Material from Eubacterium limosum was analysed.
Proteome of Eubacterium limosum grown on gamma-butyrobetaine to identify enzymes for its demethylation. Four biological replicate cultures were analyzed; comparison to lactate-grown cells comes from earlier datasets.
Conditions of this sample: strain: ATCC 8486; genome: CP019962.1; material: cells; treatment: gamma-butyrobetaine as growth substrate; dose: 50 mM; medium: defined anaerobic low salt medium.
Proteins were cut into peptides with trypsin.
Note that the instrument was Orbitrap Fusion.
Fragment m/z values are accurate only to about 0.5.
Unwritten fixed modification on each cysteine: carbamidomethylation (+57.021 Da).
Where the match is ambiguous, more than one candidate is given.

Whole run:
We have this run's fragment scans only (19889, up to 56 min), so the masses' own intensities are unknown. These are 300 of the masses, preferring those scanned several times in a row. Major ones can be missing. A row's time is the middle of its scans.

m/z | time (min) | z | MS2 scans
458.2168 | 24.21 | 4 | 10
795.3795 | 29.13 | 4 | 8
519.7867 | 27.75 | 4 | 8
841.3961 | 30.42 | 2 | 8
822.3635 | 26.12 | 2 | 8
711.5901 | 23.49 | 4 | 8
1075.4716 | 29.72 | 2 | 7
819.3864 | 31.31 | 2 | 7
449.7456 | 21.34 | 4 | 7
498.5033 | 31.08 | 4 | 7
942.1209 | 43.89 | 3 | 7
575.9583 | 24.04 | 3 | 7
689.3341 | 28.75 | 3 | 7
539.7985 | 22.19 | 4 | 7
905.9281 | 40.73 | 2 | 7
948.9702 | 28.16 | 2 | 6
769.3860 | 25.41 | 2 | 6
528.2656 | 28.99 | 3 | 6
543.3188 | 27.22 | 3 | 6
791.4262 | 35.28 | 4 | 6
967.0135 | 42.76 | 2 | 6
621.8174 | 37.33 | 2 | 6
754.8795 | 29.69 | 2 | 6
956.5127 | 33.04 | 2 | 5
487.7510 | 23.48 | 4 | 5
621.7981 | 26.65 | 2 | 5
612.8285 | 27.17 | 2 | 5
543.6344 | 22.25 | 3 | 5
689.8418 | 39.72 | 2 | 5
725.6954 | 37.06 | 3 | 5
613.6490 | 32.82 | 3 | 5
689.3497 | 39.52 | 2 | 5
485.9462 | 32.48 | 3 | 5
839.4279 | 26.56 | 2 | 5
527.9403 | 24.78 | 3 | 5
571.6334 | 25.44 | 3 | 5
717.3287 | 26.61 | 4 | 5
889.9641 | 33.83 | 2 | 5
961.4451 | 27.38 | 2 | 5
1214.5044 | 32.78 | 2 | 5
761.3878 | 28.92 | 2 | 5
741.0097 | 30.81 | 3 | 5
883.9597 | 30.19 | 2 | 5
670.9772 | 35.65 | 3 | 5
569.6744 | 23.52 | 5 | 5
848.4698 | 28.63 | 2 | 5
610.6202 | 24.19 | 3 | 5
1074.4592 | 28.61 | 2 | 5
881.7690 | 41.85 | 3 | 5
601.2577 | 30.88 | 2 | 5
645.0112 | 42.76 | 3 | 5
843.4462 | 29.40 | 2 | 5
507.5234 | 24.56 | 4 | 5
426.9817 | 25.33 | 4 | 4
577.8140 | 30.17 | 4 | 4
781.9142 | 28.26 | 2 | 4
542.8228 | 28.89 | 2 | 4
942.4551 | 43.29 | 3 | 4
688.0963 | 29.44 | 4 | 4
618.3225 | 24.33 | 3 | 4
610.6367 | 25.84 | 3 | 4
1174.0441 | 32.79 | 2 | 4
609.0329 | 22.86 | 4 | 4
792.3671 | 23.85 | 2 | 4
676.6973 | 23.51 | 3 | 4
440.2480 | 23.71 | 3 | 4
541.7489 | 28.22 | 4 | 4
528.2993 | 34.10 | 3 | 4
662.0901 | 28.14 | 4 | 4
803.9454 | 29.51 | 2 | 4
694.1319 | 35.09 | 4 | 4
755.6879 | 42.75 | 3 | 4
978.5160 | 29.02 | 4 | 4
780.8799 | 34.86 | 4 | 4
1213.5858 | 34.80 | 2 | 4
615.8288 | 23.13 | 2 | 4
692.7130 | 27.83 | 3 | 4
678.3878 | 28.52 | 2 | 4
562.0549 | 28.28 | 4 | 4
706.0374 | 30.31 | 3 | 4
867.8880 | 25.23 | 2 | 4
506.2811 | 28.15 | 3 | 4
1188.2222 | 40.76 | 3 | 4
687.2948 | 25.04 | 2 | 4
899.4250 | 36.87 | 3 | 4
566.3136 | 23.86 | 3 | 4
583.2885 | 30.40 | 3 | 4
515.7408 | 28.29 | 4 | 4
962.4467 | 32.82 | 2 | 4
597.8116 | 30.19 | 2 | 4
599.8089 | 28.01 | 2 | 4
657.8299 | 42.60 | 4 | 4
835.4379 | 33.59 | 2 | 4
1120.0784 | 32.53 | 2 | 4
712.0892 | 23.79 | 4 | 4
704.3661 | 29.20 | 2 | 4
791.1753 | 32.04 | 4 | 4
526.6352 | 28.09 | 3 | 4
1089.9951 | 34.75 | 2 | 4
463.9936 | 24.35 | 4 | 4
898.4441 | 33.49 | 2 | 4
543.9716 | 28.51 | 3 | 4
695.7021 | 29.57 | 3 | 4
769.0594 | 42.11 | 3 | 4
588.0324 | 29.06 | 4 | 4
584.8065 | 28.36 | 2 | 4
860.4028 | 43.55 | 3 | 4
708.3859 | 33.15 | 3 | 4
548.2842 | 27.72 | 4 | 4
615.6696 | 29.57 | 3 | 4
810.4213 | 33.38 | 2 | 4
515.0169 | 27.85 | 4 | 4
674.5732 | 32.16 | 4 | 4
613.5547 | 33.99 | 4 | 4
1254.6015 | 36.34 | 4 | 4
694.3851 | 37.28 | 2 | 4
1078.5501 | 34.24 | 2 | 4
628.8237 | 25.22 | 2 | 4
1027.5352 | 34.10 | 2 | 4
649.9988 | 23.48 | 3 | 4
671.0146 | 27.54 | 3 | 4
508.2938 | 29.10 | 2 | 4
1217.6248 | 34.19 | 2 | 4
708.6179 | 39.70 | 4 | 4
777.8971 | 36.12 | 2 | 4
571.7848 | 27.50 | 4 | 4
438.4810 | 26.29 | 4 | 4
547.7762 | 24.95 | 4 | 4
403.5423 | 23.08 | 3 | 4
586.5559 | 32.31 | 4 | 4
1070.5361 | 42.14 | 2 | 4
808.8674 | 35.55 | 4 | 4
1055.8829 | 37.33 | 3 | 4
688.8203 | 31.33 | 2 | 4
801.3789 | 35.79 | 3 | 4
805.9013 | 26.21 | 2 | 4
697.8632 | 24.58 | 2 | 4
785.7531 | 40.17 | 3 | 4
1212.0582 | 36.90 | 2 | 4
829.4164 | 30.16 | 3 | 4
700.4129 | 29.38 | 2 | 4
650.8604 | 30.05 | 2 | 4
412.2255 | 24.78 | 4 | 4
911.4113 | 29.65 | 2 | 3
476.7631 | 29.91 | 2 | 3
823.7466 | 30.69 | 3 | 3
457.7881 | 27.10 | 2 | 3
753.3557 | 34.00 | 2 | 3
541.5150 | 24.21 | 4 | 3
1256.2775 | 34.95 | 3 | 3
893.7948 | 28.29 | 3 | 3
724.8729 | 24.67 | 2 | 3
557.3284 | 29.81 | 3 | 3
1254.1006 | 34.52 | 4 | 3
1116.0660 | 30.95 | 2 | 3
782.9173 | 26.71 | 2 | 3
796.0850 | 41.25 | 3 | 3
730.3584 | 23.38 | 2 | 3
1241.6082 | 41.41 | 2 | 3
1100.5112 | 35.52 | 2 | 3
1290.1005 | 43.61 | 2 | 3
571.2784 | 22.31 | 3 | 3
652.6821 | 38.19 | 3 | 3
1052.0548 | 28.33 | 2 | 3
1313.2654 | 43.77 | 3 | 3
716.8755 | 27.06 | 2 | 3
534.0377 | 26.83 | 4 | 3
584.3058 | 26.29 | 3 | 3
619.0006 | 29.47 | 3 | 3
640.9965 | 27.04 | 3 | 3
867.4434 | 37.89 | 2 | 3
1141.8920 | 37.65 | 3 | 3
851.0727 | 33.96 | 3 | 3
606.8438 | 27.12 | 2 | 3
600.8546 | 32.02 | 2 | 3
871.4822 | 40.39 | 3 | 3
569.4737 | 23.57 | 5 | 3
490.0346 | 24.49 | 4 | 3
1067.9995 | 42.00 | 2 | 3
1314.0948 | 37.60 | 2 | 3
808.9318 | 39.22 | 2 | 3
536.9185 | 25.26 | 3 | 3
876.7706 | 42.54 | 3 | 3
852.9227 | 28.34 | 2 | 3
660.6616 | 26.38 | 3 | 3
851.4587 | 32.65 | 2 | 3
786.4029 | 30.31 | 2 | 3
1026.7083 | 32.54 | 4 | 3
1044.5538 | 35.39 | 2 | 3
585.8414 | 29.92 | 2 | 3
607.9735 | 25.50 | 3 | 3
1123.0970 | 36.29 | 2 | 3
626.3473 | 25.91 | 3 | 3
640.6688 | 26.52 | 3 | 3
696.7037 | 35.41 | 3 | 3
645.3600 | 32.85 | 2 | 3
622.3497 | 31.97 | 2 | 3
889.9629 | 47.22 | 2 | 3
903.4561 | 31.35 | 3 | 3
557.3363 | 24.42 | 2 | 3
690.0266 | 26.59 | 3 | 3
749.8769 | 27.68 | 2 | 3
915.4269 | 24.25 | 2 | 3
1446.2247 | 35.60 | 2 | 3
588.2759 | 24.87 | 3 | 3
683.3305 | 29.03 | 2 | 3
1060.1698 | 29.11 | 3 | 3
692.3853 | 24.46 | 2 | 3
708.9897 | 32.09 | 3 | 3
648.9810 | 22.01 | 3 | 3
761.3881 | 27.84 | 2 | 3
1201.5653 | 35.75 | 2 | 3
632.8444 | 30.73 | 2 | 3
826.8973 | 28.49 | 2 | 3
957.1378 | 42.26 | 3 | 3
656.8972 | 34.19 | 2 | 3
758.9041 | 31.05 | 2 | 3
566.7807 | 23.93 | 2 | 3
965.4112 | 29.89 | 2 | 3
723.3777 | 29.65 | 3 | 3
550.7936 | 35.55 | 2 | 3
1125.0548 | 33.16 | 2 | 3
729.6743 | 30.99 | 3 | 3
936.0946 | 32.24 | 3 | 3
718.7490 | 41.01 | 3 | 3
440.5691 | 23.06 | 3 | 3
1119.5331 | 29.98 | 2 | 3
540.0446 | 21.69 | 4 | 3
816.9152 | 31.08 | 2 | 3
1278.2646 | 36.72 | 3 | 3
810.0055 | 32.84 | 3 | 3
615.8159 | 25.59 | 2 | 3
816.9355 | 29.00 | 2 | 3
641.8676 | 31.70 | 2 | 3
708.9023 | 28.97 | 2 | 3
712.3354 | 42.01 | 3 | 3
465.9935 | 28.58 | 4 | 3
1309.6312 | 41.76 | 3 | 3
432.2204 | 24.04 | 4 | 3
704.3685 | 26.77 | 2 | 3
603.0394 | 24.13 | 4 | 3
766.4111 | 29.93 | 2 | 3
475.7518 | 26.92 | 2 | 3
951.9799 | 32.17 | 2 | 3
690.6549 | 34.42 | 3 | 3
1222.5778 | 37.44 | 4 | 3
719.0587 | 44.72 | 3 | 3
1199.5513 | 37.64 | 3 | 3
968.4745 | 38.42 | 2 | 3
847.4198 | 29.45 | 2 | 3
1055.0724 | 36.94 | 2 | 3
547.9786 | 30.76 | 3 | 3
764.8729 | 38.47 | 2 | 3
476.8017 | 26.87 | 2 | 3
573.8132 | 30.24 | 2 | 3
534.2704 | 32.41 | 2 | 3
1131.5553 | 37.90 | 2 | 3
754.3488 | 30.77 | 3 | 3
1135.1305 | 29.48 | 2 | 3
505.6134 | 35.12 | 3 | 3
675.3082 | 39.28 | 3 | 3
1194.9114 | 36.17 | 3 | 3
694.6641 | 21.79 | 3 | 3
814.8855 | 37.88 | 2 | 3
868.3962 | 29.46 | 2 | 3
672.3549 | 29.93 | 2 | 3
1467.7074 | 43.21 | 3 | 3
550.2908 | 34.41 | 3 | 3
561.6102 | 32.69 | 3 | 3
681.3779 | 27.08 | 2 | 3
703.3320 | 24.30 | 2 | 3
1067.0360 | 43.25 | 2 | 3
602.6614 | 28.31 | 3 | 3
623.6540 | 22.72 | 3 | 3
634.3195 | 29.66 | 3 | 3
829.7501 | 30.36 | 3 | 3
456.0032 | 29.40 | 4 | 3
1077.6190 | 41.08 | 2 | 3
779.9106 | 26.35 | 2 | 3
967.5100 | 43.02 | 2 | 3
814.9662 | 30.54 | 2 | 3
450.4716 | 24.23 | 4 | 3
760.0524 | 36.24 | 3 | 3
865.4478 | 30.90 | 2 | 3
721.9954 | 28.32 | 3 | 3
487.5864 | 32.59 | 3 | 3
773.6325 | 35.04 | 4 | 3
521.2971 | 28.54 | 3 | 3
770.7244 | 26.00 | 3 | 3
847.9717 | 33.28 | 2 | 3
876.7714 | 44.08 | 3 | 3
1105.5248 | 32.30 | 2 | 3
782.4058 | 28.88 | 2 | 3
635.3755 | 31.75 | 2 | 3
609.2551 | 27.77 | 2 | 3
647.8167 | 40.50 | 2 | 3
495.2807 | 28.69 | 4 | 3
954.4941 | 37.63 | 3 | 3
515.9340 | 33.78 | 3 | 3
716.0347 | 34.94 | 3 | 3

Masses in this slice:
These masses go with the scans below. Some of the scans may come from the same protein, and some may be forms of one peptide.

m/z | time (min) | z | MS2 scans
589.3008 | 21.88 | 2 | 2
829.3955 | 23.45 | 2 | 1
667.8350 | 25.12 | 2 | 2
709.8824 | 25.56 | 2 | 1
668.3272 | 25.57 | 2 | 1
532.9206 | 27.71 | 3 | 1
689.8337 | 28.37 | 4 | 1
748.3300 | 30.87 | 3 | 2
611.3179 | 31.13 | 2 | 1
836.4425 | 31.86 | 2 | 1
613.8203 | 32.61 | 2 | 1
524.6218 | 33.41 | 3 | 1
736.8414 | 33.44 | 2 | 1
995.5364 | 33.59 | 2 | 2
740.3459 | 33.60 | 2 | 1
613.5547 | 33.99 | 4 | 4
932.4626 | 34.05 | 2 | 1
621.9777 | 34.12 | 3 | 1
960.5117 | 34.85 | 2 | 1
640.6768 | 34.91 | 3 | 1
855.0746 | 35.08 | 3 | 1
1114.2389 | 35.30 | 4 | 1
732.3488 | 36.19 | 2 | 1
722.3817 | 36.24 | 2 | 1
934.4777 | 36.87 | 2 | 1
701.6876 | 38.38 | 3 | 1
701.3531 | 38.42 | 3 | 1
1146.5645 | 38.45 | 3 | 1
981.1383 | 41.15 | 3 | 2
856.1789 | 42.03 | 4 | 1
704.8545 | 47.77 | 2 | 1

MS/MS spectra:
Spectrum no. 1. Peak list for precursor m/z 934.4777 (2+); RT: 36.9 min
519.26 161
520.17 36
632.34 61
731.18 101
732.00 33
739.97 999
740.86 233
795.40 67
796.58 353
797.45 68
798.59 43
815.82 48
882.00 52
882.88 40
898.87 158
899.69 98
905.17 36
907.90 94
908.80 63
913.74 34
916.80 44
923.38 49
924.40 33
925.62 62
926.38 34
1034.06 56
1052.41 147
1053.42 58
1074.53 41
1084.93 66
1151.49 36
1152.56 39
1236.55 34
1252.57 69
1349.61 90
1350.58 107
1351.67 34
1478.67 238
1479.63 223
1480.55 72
Assignment: YLLPETVEQYITENR (confident)
Protein: Probable nicotinate-nucleotide adenylyltransferase (nadD, A0AAC9W419)
Explained peaks:
ion	m/z
y4	519.26
y4 isotope	520.17
y5	632.34
y12(2+)	739.97
y6	795.40
y13(2+)	796.58
y7	923.38
y7 isotope	924.40
parent-H2O(2+)	925.62
y8	1052.41
y8 isotope	1053.42
y9	1151.49
b10	1236.55
y10	1252.57
b11	1349.61
y12	1478.67
y12 isotope	1479.63

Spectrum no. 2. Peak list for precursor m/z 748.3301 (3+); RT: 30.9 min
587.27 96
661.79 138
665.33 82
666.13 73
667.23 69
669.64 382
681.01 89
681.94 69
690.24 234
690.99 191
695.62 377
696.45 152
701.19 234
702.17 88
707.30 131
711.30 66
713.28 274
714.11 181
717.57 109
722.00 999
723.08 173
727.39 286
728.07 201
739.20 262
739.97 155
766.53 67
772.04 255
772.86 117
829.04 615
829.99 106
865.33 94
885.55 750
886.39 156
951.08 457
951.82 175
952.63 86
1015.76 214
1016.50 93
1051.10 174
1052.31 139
Assignment: AAAEMLNYGGTGMSVMEMSHR (fairly confident)
Protein: Phosphoserine aminotransferase (serC, A0AAC9W1M2)
Explained peaks:
ion	m/z
b6	587.27
y12(2+)	661.79
y13(2+)	690.24
b7 or y19(3+)	701.19
b15(2+)	727.39
y14(2+)	772.04
y15(2+)	829.04
y16(2+)	885.55
y17(2+)	951.08
y18(2+)	1015.76
y19(2+)	1051.10

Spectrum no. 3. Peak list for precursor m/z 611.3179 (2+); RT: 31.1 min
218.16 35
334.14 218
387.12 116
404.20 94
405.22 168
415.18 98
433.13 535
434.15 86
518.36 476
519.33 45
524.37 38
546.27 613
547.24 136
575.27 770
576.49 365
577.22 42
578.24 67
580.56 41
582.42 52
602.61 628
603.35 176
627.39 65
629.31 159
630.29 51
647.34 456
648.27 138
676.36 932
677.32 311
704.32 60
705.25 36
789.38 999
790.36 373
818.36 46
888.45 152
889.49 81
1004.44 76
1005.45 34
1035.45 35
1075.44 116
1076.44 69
Assignment: ADFVITGNWAK (confident)
Protein: Phosphoserine aminotransferase (serC, A0AAC9W1M2)
Explained peaks:
ion	m/z
y2	218.16
b3	334.14
y3-NH3	387.12
y3	404.20
a4	405.22
b4-H2O	415.18
b4	433.13
b4 isotope	434.15
y4 or y9(2+)	518.36
b5	546.27
b5 isotope	547.24
y5	575.27
parent-H2O(2+)	602.61
b6-H2O	629.31
b6	647.34
b6 isotope	648.27
y6	676.36
y6 isotope	677.32
b7	704.32
b7 isotope	705.25
y7	789.38
y7 isotope	790.36
b8	818.36
y8	888.45
y8 isotope	889.49
b9	1004.44
b9 isotope	1005.45
y9	1035.45
b10	1075.44
b10 isotope	1076.44

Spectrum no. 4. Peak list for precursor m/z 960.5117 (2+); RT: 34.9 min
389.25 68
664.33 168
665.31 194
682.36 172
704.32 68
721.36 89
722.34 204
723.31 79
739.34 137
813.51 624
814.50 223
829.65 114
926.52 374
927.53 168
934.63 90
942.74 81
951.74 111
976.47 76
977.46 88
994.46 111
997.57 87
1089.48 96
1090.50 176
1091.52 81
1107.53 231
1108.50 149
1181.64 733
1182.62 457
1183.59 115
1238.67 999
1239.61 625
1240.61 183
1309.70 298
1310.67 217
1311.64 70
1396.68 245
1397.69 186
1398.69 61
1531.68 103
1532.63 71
Assignment: VYNFSAGPSALPVEVLEK (confident)
Protein: Phosphoserine aminotransferase (serC, A0AAC9W1M2)
Explained peaks:
ion	m/z
y3	389.25
b6-H2O	664.33
b6-NH3	665.31
b6	682.36
b7-H2O	721.36
b7-NH3	722.34
b7-NH3 isotope	723.31
b7	739.34
y7	813.51
y7 isotope	814.50
y16(2+)	829.65
y8	926.52
y8 isotope	927.53
parent-H2O(2+)	951.74
b10-H2O	976.47
b10-NH3	977.46
b10	994.46
y9	997.57
b11-H2O	1089.48
b11-NH3	1090.50
b11-NH3 isotope	1091.52
b11	1107.53
b11 isotope	1108.50
y11	1181.64
y11 isotope	1182.62
y12	1238.67
y12 isotope	1239.61
y13	1309.70
y13 isotope	1310.67
y14	1396.68
y14 isotope	1397.69
b15	1531.68
b15 isotope	1532.63

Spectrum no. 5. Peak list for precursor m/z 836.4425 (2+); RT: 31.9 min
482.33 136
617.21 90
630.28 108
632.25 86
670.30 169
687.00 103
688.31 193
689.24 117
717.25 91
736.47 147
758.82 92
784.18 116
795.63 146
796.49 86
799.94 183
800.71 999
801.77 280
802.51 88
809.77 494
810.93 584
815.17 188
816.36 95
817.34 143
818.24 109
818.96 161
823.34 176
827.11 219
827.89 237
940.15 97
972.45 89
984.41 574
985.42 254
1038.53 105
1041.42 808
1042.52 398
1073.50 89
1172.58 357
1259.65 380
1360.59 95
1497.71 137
Assignment: VTVLSMGPAQAEEALR (confident)
Protein: Electron transfer flavoprotein small subunit (B2M23_04580, A0AAC9W2E5)
Explained peaks:
ion	m/z
b5-H2O	482.33
y5	617.21
y12(2+)	630.28
b7-H2O or y6-H2O	670.30
y13(2+)	687.00
y6 or b7	688.31
y14(2+)	736.47
y9	984.41
y9 isotope	985.42
b11-NH3	1038.53
y10	1041.42
y10 isotope	1042.52
y11	1172.58
y12	1259.65
b15	1497.71

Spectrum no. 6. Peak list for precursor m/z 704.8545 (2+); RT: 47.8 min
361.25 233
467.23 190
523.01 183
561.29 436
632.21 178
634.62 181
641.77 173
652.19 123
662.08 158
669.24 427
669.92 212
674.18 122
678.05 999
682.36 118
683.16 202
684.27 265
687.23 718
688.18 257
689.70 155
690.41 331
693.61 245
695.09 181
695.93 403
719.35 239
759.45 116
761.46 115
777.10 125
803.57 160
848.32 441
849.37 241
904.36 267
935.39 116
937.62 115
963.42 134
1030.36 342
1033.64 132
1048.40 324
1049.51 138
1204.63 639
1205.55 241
Assignment: DLFETLESLGVW (confident)
Protein: Electron transfer flavoprotein small subunit (B2M23_04580, A0AAC9W2E5)
Explained peaks:
ion	m/z
y3	361.25
y5	561.29
y6	690.41
parent-H2O(2+)	695.93
b6	719.35
y7	803.57
b7	848.32
b7 isotope	849.37
y8	904.36
b8	935.39
y9	1033.64
b9	1048.40
b9 isotope	1049.51
b11	1204.63
b11 isotope	1205.55

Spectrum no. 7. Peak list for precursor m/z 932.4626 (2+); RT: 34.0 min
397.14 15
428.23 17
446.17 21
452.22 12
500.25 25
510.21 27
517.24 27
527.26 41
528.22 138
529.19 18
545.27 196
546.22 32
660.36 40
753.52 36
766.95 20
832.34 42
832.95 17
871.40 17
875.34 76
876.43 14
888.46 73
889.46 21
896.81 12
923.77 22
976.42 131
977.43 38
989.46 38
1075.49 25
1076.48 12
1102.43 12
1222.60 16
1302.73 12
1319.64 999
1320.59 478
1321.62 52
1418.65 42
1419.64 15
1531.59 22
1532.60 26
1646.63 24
Assignment: SLMNVPFVTGNEELDAK (confident)
Protein: Phosphoserine aminotransferase (serC, A0AAC9W1M2)
Explained peaks:
ion	m/z
a5	517.24
b5-H2O	527.26
b5-NH3	528.22
b5-NH3 isotope	529.19
b5	545.27
b5 isotope	546.22
y12(2+)	660.36
y14(2+)	766.95
y15(2+)	832.34
b8-NH3	871.40
y8	875.34
y8 isotope	876.43
b8	888.46
b8 isotope	889.46
y9	976.42
y9 isotope	977.43
b9	989.46
y10	1075.49
y10 isotope	1076.48
y11	1222.60
y12	1319.64
y12 isotope	1320.59
b14	1531.59
y14	1532.60

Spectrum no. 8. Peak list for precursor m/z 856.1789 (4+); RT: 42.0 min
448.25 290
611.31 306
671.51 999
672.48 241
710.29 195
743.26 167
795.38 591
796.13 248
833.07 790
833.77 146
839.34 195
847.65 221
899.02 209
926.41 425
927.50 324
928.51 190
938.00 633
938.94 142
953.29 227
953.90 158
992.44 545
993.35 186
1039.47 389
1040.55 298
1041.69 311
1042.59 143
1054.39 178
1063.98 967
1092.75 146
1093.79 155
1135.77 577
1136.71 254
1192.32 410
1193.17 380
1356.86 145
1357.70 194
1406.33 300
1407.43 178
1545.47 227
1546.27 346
Assignment: FRPDNLPETGDVPLIADMSSNILSEVYDVSK (fairly confident)
Protein: Phosphoserine aminotransferase (serC, A0AAC9W1M2)
Explained peaks:
ion	m/z
y4	448.25
y5	611.31
b12(2+)	671.51
y6	710.29
b6	743.26
b15(2+)	833.07
y7	839.34
y8	926.41
y18(2+)	992.44
y9	1039.47
y9 isotope	1040.55
b21(2+)	1135.77
b22(2+)	1192.32
b25(2+)	1356.86
b26(2+)	1406.33
b28(2+)	1545.47

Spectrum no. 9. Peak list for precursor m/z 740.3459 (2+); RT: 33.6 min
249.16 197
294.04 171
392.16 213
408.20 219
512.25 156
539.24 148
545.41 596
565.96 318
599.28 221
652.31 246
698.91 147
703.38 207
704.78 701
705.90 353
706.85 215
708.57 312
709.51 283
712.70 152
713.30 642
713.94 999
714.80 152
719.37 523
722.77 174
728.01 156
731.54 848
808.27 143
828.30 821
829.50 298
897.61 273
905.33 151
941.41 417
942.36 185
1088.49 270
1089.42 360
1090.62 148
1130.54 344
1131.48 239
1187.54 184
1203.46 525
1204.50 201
Assignment: LYDFLDNSAM(ox)FK (confident)
Protein: Phosphoserine aminotransferase (serC, A0AAC9W1M2)
Explained peaks:
ion	m/z
a2	249.16
y2	294.04
b3	392.16
y4	512.25
b4	539.24
y5	599.28
b5	652.31
y6	713.30
parent-H2O(2+)	731.54
y7	828.30
y7 isotope	829.50
y8	941.41
y8 isotope	942.36
y9	1088.49
y10	1203.46
y10 isotope	1204.50

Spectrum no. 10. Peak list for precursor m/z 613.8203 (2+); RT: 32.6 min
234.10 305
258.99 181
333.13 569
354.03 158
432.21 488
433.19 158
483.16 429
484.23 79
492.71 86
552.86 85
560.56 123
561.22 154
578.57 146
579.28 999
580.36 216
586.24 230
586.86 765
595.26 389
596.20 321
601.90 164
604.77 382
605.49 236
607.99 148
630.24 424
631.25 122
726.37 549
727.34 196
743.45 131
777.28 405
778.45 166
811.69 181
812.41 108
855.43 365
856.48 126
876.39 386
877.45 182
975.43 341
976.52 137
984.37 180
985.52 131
Assignment: ELEEFFVVSK (confident)
Protein: Transcriptional regulator (B2M23_09090, A0AAC9QU41)
Explained peaks:
ion	m/z
y2	234.10
y3	333.13
b3-H2O	354.03
y4	432.21
y4 isotope	433.19
b4-H2O	483.16
b4-H2O isotope	484.23
y8(2+)	492.71
y5-H2O	561.22
y5	579.28
y5 isotope	580.36
parent-H2O(2+)	604.77
b5-H2O	630.24
b5-H2O isotope	631.25
y6	726.37
y6 isotope	727.34
b6-H2O	777.28
b6-H2O isotope	778.45
y7	855.43
y7 isotope	856.48
b7-H2O	876.39
b7-H2O isotope	877.45
b8-H2O	975.43
b8-H2O isotope	976.52
y8	984.37
y8 isotope	985.52

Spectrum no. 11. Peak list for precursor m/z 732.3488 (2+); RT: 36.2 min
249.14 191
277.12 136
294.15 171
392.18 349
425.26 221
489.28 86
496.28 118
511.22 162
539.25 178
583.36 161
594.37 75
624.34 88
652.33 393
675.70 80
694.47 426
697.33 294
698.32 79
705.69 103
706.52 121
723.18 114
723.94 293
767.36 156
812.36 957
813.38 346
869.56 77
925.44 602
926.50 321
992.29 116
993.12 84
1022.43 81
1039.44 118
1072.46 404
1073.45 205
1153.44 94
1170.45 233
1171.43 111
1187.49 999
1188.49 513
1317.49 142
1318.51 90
Relative to scan 9, the neutral mass is about 15.99 Da lighter. Shared peaks include scan 9's b3, b4, b5 and y2. Moved by the same mass: that scan's y4 to 496.28, y5 to 583.36, y6 to 697.33, y7 to 812.36, y8 to 925.44.
Assignment: LYDFLDNSAMFK (confident)
Protein: Phosphoserine aminotransferase (serC, A0AAC9W1M2)
Explained peaks:
ion	m/z
a2	249.14
b2	277.12
y2	294.15
b3	392.18
y3	425.26
y4	496.28
a4	511.22
b4	539.25
y5	583.36
y10(2+)	594.37
a5	624.34
b5	652.33
y11(2+)	675.70
y6	697.33
y6 isotope	698.32
parent-H2O(2+)	723.18
b6	767.36
y7	812.36
y7 isotope	813.38
y8	925.44
y8 isotope	926.50
b9-NH3	1022.43
b9	1039.44
y9	1072.46
y9 isotope	1073.45
b10-NH3	1153.44
b10	1170.45
b10 isotope	1171.43
y10	1187.49
y10 isotope	1188.49
b11	1317.49
b11 isotope	1318.51

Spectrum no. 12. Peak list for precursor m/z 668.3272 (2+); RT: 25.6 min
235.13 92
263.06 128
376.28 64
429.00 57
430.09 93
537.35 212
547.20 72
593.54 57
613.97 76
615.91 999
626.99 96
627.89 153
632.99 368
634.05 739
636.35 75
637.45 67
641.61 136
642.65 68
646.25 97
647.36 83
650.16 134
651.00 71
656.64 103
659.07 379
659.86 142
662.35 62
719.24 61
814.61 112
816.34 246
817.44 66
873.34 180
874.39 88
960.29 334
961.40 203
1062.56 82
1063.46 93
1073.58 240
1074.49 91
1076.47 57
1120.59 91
Assignment: VYISGPDNN(deam)DLK (leaning); alternatively VYISGPDN(deam)NDLK (doubtful)
Same sequence; the site is what is uncertain.
Protein: Uncharacterized protein (B2M23_13005, A0AAC9QVQ1)
Explained peaks (top candidate):
ion	m/z
a2	235.13
b2	263.06
b3	376.28
y10(2+)	537.35
parent-H2O(2+)	659.07
y6	719.24
y7	816.34
y7 isotope	817.44
y8	873.34
y8 isotope	874.39
y9	960.29
b9	961.40
y10	1073.58
y10 isotope	1074.49
b10	1076.47

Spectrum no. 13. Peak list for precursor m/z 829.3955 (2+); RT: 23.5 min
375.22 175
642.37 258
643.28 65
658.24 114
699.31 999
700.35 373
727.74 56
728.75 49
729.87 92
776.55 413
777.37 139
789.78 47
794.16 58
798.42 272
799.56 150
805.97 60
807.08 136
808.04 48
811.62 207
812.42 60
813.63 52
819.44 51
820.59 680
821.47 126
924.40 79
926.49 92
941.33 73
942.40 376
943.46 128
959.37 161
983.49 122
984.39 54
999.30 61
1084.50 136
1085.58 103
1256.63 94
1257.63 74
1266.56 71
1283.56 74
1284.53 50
Assignment: QASDGDTGQVGPGIAER (confident)
Protein: Electron transfer flavoprotein small subunit (B2M23_04580, A0AAC9W2E5)
Explained peaks:
ion	m/z
y3	375.22
y6	642.37
y6 isotope	643.28
b7-NH3	658.24
y7	699.31
y7 isotope	700.35
y15(2+)	729.87
y8	798.42
y8 isotope	799.56
parent-H2O(2+)	820.59
y9	926.49
b10-H2O	941.33
b10-NH3	942.40
b10-NH3 isotope	943.46
b10	959.37
y10	983.49
y10 isotope	984.39
b11-NH3	999.30
y11	1084.50
y11 isotope	1085.58
y13	1256.63
y13 isotope	1257.63
b14-NH3	1266.56
b14	1283.56
b14 isotope	1284.53

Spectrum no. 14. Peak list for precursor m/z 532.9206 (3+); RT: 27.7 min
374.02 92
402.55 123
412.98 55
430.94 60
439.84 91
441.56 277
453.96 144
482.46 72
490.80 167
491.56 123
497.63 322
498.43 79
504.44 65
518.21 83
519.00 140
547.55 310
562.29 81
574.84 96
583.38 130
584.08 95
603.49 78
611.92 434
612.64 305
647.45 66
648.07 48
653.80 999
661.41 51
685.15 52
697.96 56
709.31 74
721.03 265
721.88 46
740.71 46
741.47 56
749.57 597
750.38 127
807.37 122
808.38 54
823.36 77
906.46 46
Assignment: VGAYHFVNFDQDGK (confident)
Protein: GH25 family lysozyme (B2M23_15480, A0AAC9QWC0)
Explained peaks:
ion	m/z
b9(2+)	518.21
y5	562.29
y6	709.31
y12(2+)	721.03
y13(2+)	749.57
y7	823.36

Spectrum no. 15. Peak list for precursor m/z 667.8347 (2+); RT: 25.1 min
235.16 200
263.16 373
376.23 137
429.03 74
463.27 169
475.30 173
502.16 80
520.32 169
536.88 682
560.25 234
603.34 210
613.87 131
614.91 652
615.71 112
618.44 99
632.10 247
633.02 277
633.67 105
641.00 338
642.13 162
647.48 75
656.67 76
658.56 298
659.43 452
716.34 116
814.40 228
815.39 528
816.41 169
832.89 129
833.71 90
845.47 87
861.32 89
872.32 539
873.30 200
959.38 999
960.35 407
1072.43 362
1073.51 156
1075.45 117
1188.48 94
Assignment: VYISGPDNNDLK (confident)
Protein: Uncharacterized protein (B2M23_13005, A0AAC9QVQ1)
Explained peaks:
ion	m/z
a2	235.16
b2	263.16
b3	376.23
b4	463.27
b5-H2O	502.16
b5	520.32
y10(2+)	536.88
y5	603.34
y11(2+)	618.44
y7	815.39
y7 isotope	816.41
y8	872.32
y8 isotope	873.30
y9	959.38
y10	1072.43
y10 isotope	1073.51
b10	1075.45
b11	1188.48

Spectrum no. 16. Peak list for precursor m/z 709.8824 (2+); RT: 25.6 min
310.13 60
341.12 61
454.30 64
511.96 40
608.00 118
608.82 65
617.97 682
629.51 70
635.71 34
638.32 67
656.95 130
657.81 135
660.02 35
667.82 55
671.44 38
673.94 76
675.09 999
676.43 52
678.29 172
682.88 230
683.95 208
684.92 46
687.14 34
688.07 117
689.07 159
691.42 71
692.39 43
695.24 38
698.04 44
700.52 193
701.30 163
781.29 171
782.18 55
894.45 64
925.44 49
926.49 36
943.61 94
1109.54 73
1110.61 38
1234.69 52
Assignment: ALPDKLPSTADYK (confident)
Protein: Protein-tyrosine-phosphatase (B2M23_08665, A0AAC9W364)
Explained peaks:
ion	m/z
y2	310.13
y9(2+)	511.96
y11(2+)	617.97
b6	638.32
y7	781.29
y7 isotope	782.18
y8	894.45
b11	1109.54
b11 isotope	1110.61
y11	1234.69

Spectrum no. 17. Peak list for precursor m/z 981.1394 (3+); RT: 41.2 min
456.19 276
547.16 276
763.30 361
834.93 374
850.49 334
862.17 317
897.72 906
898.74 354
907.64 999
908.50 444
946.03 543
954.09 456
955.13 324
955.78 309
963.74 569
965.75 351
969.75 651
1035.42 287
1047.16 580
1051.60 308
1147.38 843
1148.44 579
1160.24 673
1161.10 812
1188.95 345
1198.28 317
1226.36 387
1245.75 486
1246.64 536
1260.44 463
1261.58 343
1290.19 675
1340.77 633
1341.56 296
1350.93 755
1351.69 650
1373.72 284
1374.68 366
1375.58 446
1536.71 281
Assignment: ECIAMGADEAVLLYDAALQGSDTLATSR (fairly confident)
Protein: Electron transfer flavoprotein small subunit (B2M23_04580, A0AAC9W2E5)
Explained peaks:
ion	m/z
b4-H2O	456.19
y5	547.16
y7	763.30
y8	850.49
b16(2+)	862.17
y17(2+) or b17(2+)	897.72
b18(2+)	954.09
y10	1035.42
b11 or b22(2+)	1147.38
b23-H2O(2+)	1188.95
b23(2+)	1198.28
b12	1260.44
b12 isotope	1261.58
b25(2+)	1290.19
b26(2+)	1340.77
b13	1373.72
b14	1536.71

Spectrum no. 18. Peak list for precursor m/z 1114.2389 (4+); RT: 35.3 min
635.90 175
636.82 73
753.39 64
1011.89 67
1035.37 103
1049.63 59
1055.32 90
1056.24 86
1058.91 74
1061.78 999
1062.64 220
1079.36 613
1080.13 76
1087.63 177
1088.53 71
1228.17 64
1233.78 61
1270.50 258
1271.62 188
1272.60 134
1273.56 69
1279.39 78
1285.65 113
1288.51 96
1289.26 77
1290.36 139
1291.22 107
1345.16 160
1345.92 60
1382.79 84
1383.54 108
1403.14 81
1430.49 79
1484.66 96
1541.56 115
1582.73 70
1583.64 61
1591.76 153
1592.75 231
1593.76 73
Assignment: DLVGHAMDMTPTMLNYQTHVDADSCYNTPPCYGIYICK as its M+2 isotope (tentative); alternatively DLVGHAMDMTPTMLN(deam)YQTHVDADSCYNTPPCYGIYICK as its M+1 isotope (doubtful)
A deamidated peptide is hard to tell from a heavier isotope of the unmodified one.
Protein: Phosphoserine aminotransferase (serC, A0AAC9W1M2), if the peptide is right
Explained peaks (top candidate):
ion	m/z
y6	753.39
b28(3+) or y26(3+)	1061.78
b19(2+)	1079.36
y10	1270.50
y10 isotope	1271.62
b23(2+)	1279.39
b35(3+)	1345.16
b27(2+)	1541.56
b28-H2O(2+)	1582.73
b28(2+)	1591.76

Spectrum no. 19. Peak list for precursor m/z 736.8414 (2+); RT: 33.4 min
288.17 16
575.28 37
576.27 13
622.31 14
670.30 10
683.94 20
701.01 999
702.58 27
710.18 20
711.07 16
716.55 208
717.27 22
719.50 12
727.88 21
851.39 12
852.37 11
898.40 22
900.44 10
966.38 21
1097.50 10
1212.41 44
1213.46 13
Assignment: FIDMDLYN(deam)GDLR (fairly confident)
Protein: GH25 family lysozyme (B2M23_15480, A0AAC9QWC0)
Explained peaks:
ion	m/z
y2	288.17
y5	575.28
y5 isotope	576.27
b6-H2O	717.27
parent-H2O(2+)	727.88
b7	898.40
y8	966.38
y10	1212.41
y10 isotope	1213.46

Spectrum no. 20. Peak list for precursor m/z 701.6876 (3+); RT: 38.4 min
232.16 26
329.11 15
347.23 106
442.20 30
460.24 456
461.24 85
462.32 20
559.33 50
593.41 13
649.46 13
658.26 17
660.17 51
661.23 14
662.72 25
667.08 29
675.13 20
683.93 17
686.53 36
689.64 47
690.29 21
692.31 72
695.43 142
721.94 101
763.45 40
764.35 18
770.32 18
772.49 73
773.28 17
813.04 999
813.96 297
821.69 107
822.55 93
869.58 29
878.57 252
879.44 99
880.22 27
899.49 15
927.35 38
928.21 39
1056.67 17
Assignment: VPNIDQFIEEEGATVLN(deam)GR as its M+1 isotope (fairly confident)
Protein: Uncharacterized protein (B2M23_13005, A0AAC9QVQ1)
Explained peaks:
ion	m/z
y2	232.16
y3	347.23
y4-H2O	442.20
y4	460.24
y4 isotope	461.24
y5	559.33
y6	660.17
y6 isotope	661.23
b6	667.08
b12(2+)	686.53
parent-H2O(3+)	695.43
b13(2+)	721.94
b14-H2O(2+)	763.45
b14(2+)	772.49
b15-H2O(2+)	813.04
b15(2+)	821.69
b16-H2O(2+)	869.58
b16(2+)	878.57
b8	927.35

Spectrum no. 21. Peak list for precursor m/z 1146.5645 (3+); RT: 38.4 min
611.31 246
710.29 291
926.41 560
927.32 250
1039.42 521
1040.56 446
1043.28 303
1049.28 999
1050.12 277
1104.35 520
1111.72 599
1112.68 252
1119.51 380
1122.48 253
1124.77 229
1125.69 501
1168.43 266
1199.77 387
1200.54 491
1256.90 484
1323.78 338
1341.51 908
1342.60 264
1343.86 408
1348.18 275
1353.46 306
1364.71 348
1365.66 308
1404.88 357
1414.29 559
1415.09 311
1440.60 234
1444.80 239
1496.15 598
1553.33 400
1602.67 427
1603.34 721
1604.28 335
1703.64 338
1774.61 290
Against scan 8, this peptide measures about 15.99 Da heavier. Shared peaks include scan 8's y5, y6, y8 and y9. Shifted by that mass, divided by the ion's charge: that scan's b22(2+) to 1200.54, b25(2+) to 1364.71, b26(2+) to 1414.29, b28(2+) to 1553.33.
Assignment: FRPDNLPETGDVPLIADM(ox)SSNILSEVYDVSK (fairly confident)
Protein: Phosphoserine aminotransferase (serC, A0AAC9W1M2)
Explained peaks:
ion	m/z
y5	611.31
y6	710.29
y8	926.41
y8 isotope	927.32
y9	1039.42
b19(2+)	1043.28
y19(2+)	1049.28
b22(2+)	1200.54
b23(2+)	1256.90
b12	1341.51
b12 isotope	1342.60
y25(2+)	1348.18
y12	1353.46
b25(2+)	1364.71
y26(2+)	1404.88
b26(2+)	1414.29
y13	1440.60
b27(2+)	1496.15
b28(2+)	1553.33
b29(2+)	1602.67

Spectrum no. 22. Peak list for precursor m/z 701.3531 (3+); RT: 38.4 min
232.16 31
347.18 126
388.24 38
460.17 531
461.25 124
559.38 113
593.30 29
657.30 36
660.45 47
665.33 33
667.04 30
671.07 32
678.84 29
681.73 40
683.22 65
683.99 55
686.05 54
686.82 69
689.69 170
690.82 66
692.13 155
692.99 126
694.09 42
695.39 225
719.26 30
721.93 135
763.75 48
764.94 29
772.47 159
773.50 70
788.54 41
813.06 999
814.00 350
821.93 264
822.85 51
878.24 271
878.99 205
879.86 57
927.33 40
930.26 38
Assignment: VPNIDQFIEEEGATVLN(deam)GR (confident)
Protein: Uncharacterized protein (B2M23_13005, A0AAC9QVQ1)
Explained peaks:
ion	m/z
y2	232.16
y3	347.18
y4	460.17
y4 isotope	461.25
y5	559.38
b10(2+)	593.30
y6	660.45
parent-H2O(3+)	695.39
b13(2+)	721.93
b14(2+)	772.47
y8	788.54
b15-H2O(2+)	813.06
b15(2+)	821.93
b16(2+)	878.24

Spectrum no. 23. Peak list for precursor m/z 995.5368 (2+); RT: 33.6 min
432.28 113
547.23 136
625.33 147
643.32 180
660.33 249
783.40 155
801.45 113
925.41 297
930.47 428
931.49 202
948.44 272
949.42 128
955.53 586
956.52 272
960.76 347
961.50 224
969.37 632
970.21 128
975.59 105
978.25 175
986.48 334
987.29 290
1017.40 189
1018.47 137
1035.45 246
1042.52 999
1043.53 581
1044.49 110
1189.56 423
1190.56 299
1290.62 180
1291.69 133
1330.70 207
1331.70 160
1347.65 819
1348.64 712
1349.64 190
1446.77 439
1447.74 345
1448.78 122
Assignment: GSATQVVGTFSPVVLDTGVR (fairly confident)
Protein: Electron transfer flavoprotein small subunit (B2M23_04580, A0AAC9W2E5)
Explained peaks:
ion	m/z
y4	432.28
y5	547.23
b7-H2O	625.33
b7	643.32
y6	660.33
b9-H2O	783.40
b9	801.45
b10-H2O	930.47
b10-H2O isotope	931.49
b10	948.44
b10 isotope	949.42
y9	955.53
y9 isotope	956.52
parent-H2O(2+)	986.48
b11-H2O	1017.40
b11	1035.45
y10	1042.52
y10 isotope	1043.53
y11	1189.56
y11 isotope	1190.56
y12	1290.62
y12 isotope	1291.69
b14	1330.70
b14 isotope	1331.70
y13	1347.65
y13 isotope	1348.64
y14	1446.77
y14 isotope	1447.74

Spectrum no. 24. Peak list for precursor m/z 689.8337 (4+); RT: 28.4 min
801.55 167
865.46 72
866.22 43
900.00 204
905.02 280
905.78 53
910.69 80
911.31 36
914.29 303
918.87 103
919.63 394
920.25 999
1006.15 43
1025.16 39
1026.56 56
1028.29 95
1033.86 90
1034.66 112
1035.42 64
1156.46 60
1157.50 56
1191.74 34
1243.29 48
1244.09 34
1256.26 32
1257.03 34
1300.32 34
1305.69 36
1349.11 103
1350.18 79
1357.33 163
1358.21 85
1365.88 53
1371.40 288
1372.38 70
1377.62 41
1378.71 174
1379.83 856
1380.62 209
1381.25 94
Assignment: unidentified

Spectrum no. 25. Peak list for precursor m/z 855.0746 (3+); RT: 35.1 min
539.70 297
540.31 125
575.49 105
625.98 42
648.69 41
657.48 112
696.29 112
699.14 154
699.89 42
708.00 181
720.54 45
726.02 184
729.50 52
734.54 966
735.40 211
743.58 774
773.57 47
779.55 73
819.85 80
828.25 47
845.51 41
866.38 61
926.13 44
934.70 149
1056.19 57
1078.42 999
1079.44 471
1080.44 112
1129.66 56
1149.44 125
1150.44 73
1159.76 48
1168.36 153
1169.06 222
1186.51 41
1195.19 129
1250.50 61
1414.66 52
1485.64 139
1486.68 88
Assignment: NIPFSHNEINFTAPDGIDQFMR (confident)
Protein: Protein-tyrosine-phosphatase (B2M23_08665, A0AAC9W364)
Explained peaks:
ion	m/z
y9(2+)	539.70
y10(2+)	575.49
y11(2+)	625.98
b11(2+)	657.48
y5 or b6	696.29
b12(2+)	708.00
b13-H2O(2+)	734.54
b13(2+)	743.58
y20(3+)	779.55
y7	866.38
b17(2+) or y16(2+)	934.70
b19(2+)	1056.19
y9	1078.42
y9 isotope	1079.44
b20(2+)	1129.66
y10	1149.44
y10 isotope	1150.44
y20(2+)	1168.36
b21(2+)	1195.19
y11	1250.50
b12	1414.66
b13	1485.64
b13 isotope	1486.68

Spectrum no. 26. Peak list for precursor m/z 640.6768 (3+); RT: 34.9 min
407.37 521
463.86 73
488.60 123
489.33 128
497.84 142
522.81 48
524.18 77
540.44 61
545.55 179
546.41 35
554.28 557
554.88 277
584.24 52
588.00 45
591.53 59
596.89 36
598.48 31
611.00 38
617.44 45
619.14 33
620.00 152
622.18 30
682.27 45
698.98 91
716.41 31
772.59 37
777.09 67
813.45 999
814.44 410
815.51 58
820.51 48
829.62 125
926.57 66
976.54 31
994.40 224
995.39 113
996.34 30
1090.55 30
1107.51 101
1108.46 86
The same neutral mass as scan 4, in a different charge state and at about the same time. Shared peaks include scan 4's b6, b10, b11, y7, y8 and y16(2+).
Assignment: VYNFSAGPSALPVEVLEK (confident)
Protein: Phosphoserine aminotransferase (serC, A0AAC9W1M2)
Explained peaks:
ion	m/z
y7(2+)	407.37
y8(2+)	463.86
b10(2+)	497.84
b4	524.18
b11(2+)	554.28
y11(2+)	591.53
y5	617.44
y12(2+)	620.00
b6	682.27
y14(2+)	698.98
y6	716.41
y15(2+)	772.59
y7	813.45
y7 isotope	814.44
y16-H2O(2+)	820.51
y16(2+)	829.62
y8	926.57
b10	994.40
b10 isotope	995.39
b11	1107.51
b11 isotope	1108.46

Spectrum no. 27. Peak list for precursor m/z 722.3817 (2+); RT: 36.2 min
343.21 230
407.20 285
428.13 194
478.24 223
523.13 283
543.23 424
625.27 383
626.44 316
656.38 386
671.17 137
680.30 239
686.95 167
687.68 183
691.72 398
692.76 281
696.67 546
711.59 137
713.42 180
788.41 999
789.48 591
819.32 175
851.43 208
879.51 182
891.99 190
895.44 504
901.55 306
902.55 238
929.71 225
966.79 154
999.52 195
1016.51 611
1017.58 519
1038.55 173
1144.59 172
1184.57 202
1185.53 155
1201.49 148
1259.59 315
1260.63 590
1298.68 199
Assignment: LADQDIYFAFIK (confident)
Protein: GH25 family lysozyme (B2M23_15480, A0AAC9QWC0)
Explained peaks:
ion	m/z
y3	407.20
b4	428.13
y4	478.24
b5	543.23
y5	625.27
b6	656.38
parent-H2O(2+)	713.42
y6	788.41
y6 isotope	789.48
b7	819.32
y7	901.55
y8-NH3	999.52
y8	1016.51
y9	1144.59
b10	1184.57
b10 isotope	1185.53
y10	1259.59

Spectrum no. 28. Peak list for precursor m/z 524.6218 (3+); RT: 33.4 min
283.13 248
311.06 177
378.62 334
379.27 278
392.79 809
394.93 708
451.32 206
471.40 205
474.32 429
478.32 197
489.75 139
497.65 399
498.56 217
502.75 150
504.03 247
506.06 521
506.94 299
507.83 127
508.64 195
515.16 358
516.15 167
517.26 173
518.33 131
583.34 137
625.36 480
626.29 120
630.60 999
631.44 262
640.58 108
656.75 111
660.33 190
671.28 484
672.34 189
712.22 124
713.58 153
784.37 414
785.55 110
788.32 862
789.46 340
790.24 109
Against scan 27, the neutral mass is about 128.09 Da heavier. Shared peaks include that scan's y4, y5 and y6. Moved by the same mass: that scan's b5 to 671.28 (b6 here), b6 to 784.37 (b7 here).
Assignment: KLADQDIYFAFIK (confident)
Protein: GH25 family lysozyme (B2M23_15480, A0AAC9QWC0)
Explained peaks:
ion	m/z
b7(2+)	392.79
y6(2+)	394.93
y7(2+)	451.32
b8(2+)	474.32
y4	478.32
y8(2+)	508.64
b10(2+)	583.34
y5	625.36
y5 isotope	626.29
y10(2+)	630.60
b11(2+) or y11-H2O(2+)	656.75
b6	671.28
b6 isotope	672.34
b12(2+) or y12-H2O(2+)	713.58
b7	784.37
b7 isotope	785.55
y6	788.32
y6 isotope	789.46

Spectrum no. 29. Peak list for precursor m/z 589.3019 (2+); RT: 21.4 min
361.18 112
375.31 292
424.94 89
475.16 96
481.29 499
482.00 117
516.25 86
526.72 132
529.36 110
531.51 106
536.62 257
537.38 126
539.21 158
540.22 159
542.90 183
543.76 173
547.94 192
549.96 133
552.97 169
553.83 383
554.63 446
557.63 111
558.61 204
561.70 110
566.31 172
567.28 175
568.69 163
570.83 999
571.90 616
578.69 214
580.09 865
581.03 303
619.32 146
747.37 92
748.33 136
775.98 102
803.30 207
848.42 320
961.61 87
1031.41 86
Assignment: TDLTKEDLDK (confident)
Protein: Protein-tyrosine-phosphatase (B2M23_08665, A0AAC9W364)
Explained peaks:
ion	m/z
y3	375.31
y7(2+)	424.94
y8(2+)	481.29
parent-H2O(2+)	580.09
y5	619.32
y6	747.37
b7	803.30
y7	848.42
y8	961.61
b9	1031.41

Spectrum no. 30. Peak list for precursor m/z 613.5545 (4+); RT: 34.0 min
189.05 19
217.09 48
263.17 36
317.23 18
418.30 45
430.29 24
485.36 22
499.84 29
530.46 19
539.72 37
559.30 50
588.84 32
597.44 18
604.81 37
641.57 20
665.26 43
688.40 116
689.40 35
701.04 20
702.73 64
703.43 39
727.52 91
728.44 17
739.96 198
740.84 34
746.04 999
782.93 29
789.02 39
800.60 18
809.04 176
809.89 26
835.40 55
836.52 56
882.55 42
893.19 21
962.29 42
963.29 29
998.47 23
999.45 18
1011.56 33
Assignment: SEELAHLSDKDVEYFEELGLK (confident)
Protein: Protein-tyrosine-phosphatase (B2M23_08665, A0AAC9W364)
Explained peaks:
ion	m/z
b2	217.09
y3	317.23
y7(2+)	418.30
y4	430.29
y8(2+)	499.84
y5	559.30
y6	688.40
y6 isotope	689.40
b13(2+)	727.52
y19-H2O(3+)	739.96
y19(3+)	746.04
b14(2+)	809.04
y7	835.40
y14(2+)	836.52
b15(2+)	882.55
y15(2+)	893.19
y8	998.47
y8 isotope	999.45
b17(2+)	1011.56

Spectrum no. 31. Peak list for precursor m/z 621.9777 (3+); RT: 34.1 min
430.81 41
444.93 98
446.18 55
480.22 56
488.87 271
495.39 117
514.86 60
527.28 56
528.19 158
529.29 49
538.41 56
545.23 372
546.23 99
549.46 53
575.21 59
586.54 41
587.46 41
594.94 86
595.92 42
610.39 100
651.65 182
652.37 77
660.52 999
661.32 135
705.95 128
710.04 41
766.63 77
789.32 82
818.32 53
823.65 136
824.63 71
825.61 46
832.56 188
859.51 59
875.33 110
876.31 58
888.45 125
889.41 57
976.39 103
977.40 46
The same neutral mass as scan 7, at another charge and at about the same time. Recurring here: that scan's b5, b8, y8, y9, y12(2+) and y15(2+).
Assignment: SLMNVPFVTGNEELDAK (confident)
Protein: Phosphoserine aminotransferase (serC, A0AAC9W1M2)
Explained peaks:
ion	m/z
b8(2+)	444.93
y9(2+)	488.87
b9(2+)	495.39
b5-H2O	527.28
b5-NH3	528.19
y10(2+)	538.41
b5	545.23
b5 isotope	546.23
y5	575.21
y12(2+)	660.52
b7	789.32
y7	818.32
y15(2+)	832.56
b16(2+)	859.51
y8	875.33
y8 isotope	876.31
b8	888.45
b8 isotope	889.41
y9	976.39
y9 isotope	977.40

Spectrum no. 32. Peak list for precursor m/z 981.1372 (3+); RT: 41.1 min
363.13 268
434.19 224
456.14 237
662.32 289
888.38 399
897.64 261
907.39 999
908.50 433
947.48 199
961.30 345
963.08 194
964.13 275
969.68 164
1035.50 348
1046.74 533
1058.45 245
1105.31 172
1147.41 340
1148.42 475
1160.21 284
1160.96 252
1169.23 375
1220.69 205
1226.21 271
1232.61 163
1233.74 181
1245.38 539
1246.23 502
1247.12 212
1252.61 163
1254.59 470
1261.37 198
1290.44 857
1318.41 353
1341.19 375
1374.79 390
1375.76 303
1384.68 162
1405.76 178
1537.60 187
Assignment: ECIAMGADEAVLLYDAALQGSDTLATSR (fairly confident)
Protein: Electron transfer flavoprotein small subunit (B2M23_04580, A0AAC9W2E5)
Explained peaks:
ion	m/z
y3	363.13
y4	434.19
b4-H2O	456.14
b6	662.32
b17-H2O(2+)	888.38
b17(2+)	897.64
y9	907.39
y9 isotope	908.50
y18(2+)	947.48
y10	1035.50
b20(2+)	1046.74
y21(2+)	1105.31
b11 or b22(2+)	1147.41
y11	1148.42
y23-H2O(2+)	1160.21
y23(2+)	1169.23
b24(2+)	1254.59
y25-H2O(2+) or y25-NH3(2+)	1261.37
y13 or b25(2+)	1290.44
y14	1405.76

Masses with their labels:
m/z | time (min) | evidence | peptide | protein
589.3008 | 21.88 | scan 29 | TDLTKEDLDK | Protein-tyrosine-phosphatase (A0AAC9W364)
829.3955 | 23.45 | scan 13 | QASDGDTGQVGPGIAER | Electron transfer flavoprotein small subunit (A0AAC9W2E5)
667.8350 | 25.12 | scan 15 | VYISGPDNNDLK | Uncharacterized protein (A0AAC9QVQ1)
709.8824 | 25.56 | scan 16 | ALPDKLPSTADYK | Protein-tyrosine-phosphatase (A0AAC9W364)
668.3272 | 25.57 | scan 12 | VYISGPDNN(deam)DLK (site uncertain) | Uncharacterized protein (A0AAC9QVQ1)
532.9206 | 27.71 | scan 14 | VGAYHFVNFDQDGK | GH25 family lysozyme (A0AAC9QWC0)
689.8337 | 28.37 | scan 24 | unlabelled | -
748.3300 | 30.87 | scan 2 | AAAEMLNYGGTGMSVMEMSHR | serC
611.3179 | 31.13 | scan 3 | ADFVITGNWAK | serC
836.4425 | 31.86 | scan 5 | VTVLSMGPAQAEEALR | Electron transfer flavoprotein small subunit (A0AAC9W2E5)
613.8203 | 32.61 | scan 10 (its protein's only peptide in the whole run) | ELEEFFVVSK | Transcriptional regulator (A0AAC9QU41) (rests on one peptide)
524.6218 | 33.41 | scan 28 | KLADQDIYFAFIK | GH25 family lysozyme (A0AAC9QWC0)
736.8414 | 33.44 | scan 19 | FIDMDLYN(deam)GDLR | GH25 family lysozyme (A0AAC9QWC0)
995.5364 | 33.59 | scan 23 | GSATQVVGTFSPVVLDTGVR | Electron transfer flavoprotein small subunit (A0AAC9W2E5)
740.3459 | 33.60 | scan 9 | LYDFLDNSAM(ox)FK | serC
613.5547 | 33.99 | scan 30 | SEELAHLSDKDVEYFEELGLK | Protein-tyrosine-phosphatase (A0AAC9W364)
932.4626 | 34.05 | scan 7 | SLMNVPFVTGNEELDAK | serC
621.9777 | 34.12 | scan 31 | SLMNVPFVTGNEELDAK | serC
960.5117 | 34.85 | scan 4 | VYNFSAGPSALPVEVLEK | serC
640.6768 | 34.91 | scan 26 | VYNFSAGPSALPVEVLEK | serC
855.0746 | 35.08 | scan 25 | NIPFSHNEINFTAPDGIDQFMR | Protein-tyrosine-phosphatase (A0AAC9W364)
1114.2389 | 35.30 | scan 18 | DLVGHAMDMTPTMLNYQTHVDADSCYNTPPCYGIYICK as its M+2 isotope (only a guess) | serC, if the peptide is right
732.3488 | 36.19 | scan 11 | LYDFLDNSAMFK | serC
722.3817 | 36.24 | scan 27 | LADQDIYFAFIK | GH25 family lysozyme (A0AAC9QWC0)
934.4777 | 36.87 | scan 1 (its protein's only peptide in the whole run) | YLLPETVEQYITENR | nadD (rests on one peptide)
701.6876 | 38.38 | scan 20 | VPNIDQFIEEEGATVLN(deam)GR as its M+1 isotope | Uncharacterized protein (A0AAC9QVQ1)
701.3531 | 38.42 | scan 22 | VPNIDQFIEEEGATVLN(deam)GR | Uncharacterized protein (A0AAC9QVQ1)
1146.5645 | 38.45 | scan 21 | FRPDNLPETGDVPLIADM(ox)SSNILSEVYDVSK | serC
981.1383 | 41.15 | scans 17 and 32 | ECIAMGADEAVLLYDAALQGSDTLATSR | Electron transfer flavoprotein small subunit (A0AAC9W2E5)
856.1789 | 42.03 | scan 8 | FRPDNLPETGDVPLIADMSSNILSEVYDVSK | serC
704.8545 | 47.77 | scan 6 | DLFETLESLGVW | Electron transfer flavoprotein small subunit (A0AAC9W2E5)

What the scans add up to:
- Scans 2, 3, 4, 7, 8, 9, 11, 21, 26 and 31: 6 peptides of Phosphoserine aminotransferase (serC, A0AAC9W1M2). These scans cover residues 4-42, 94-104, 158-188, 276-287 and 296-312 of its 362 residues. Scan 18 may belong here too.
- Scans 5, 6, 13, 17, 23 and 32: 5 peptides of Electron transfer flavoprotein small subunit (B2M23_04580, A0AAC9W2E5). These scans cover residues 56-99, 119-135, 219-238 and 250-261 of its 261 residues.
- Scans 12, 15, 20 and 22: 2 peptides of Uncharacterized protein (B2M23_13005, A0AAC9QVQ1). These scans cover residues 27-38 and 64-82 of its 107 residues.
- Scans 14, 19, 27 and 28: 4 peptides of GH25 family lysozyme (B2M23_15480, A0AAC9QWC0). These scans cover residues 60-72, 98-111 and 229-240 of its 247 residues.
- Scans 16, 25, 29 and 30: 4 peptides of Protein-tyrosine-phosphatase (B2M23_08665, A0AAC9W364). These scans cover residues 101-121, 134-146, 153-174 and 302-311 of its 322 residues.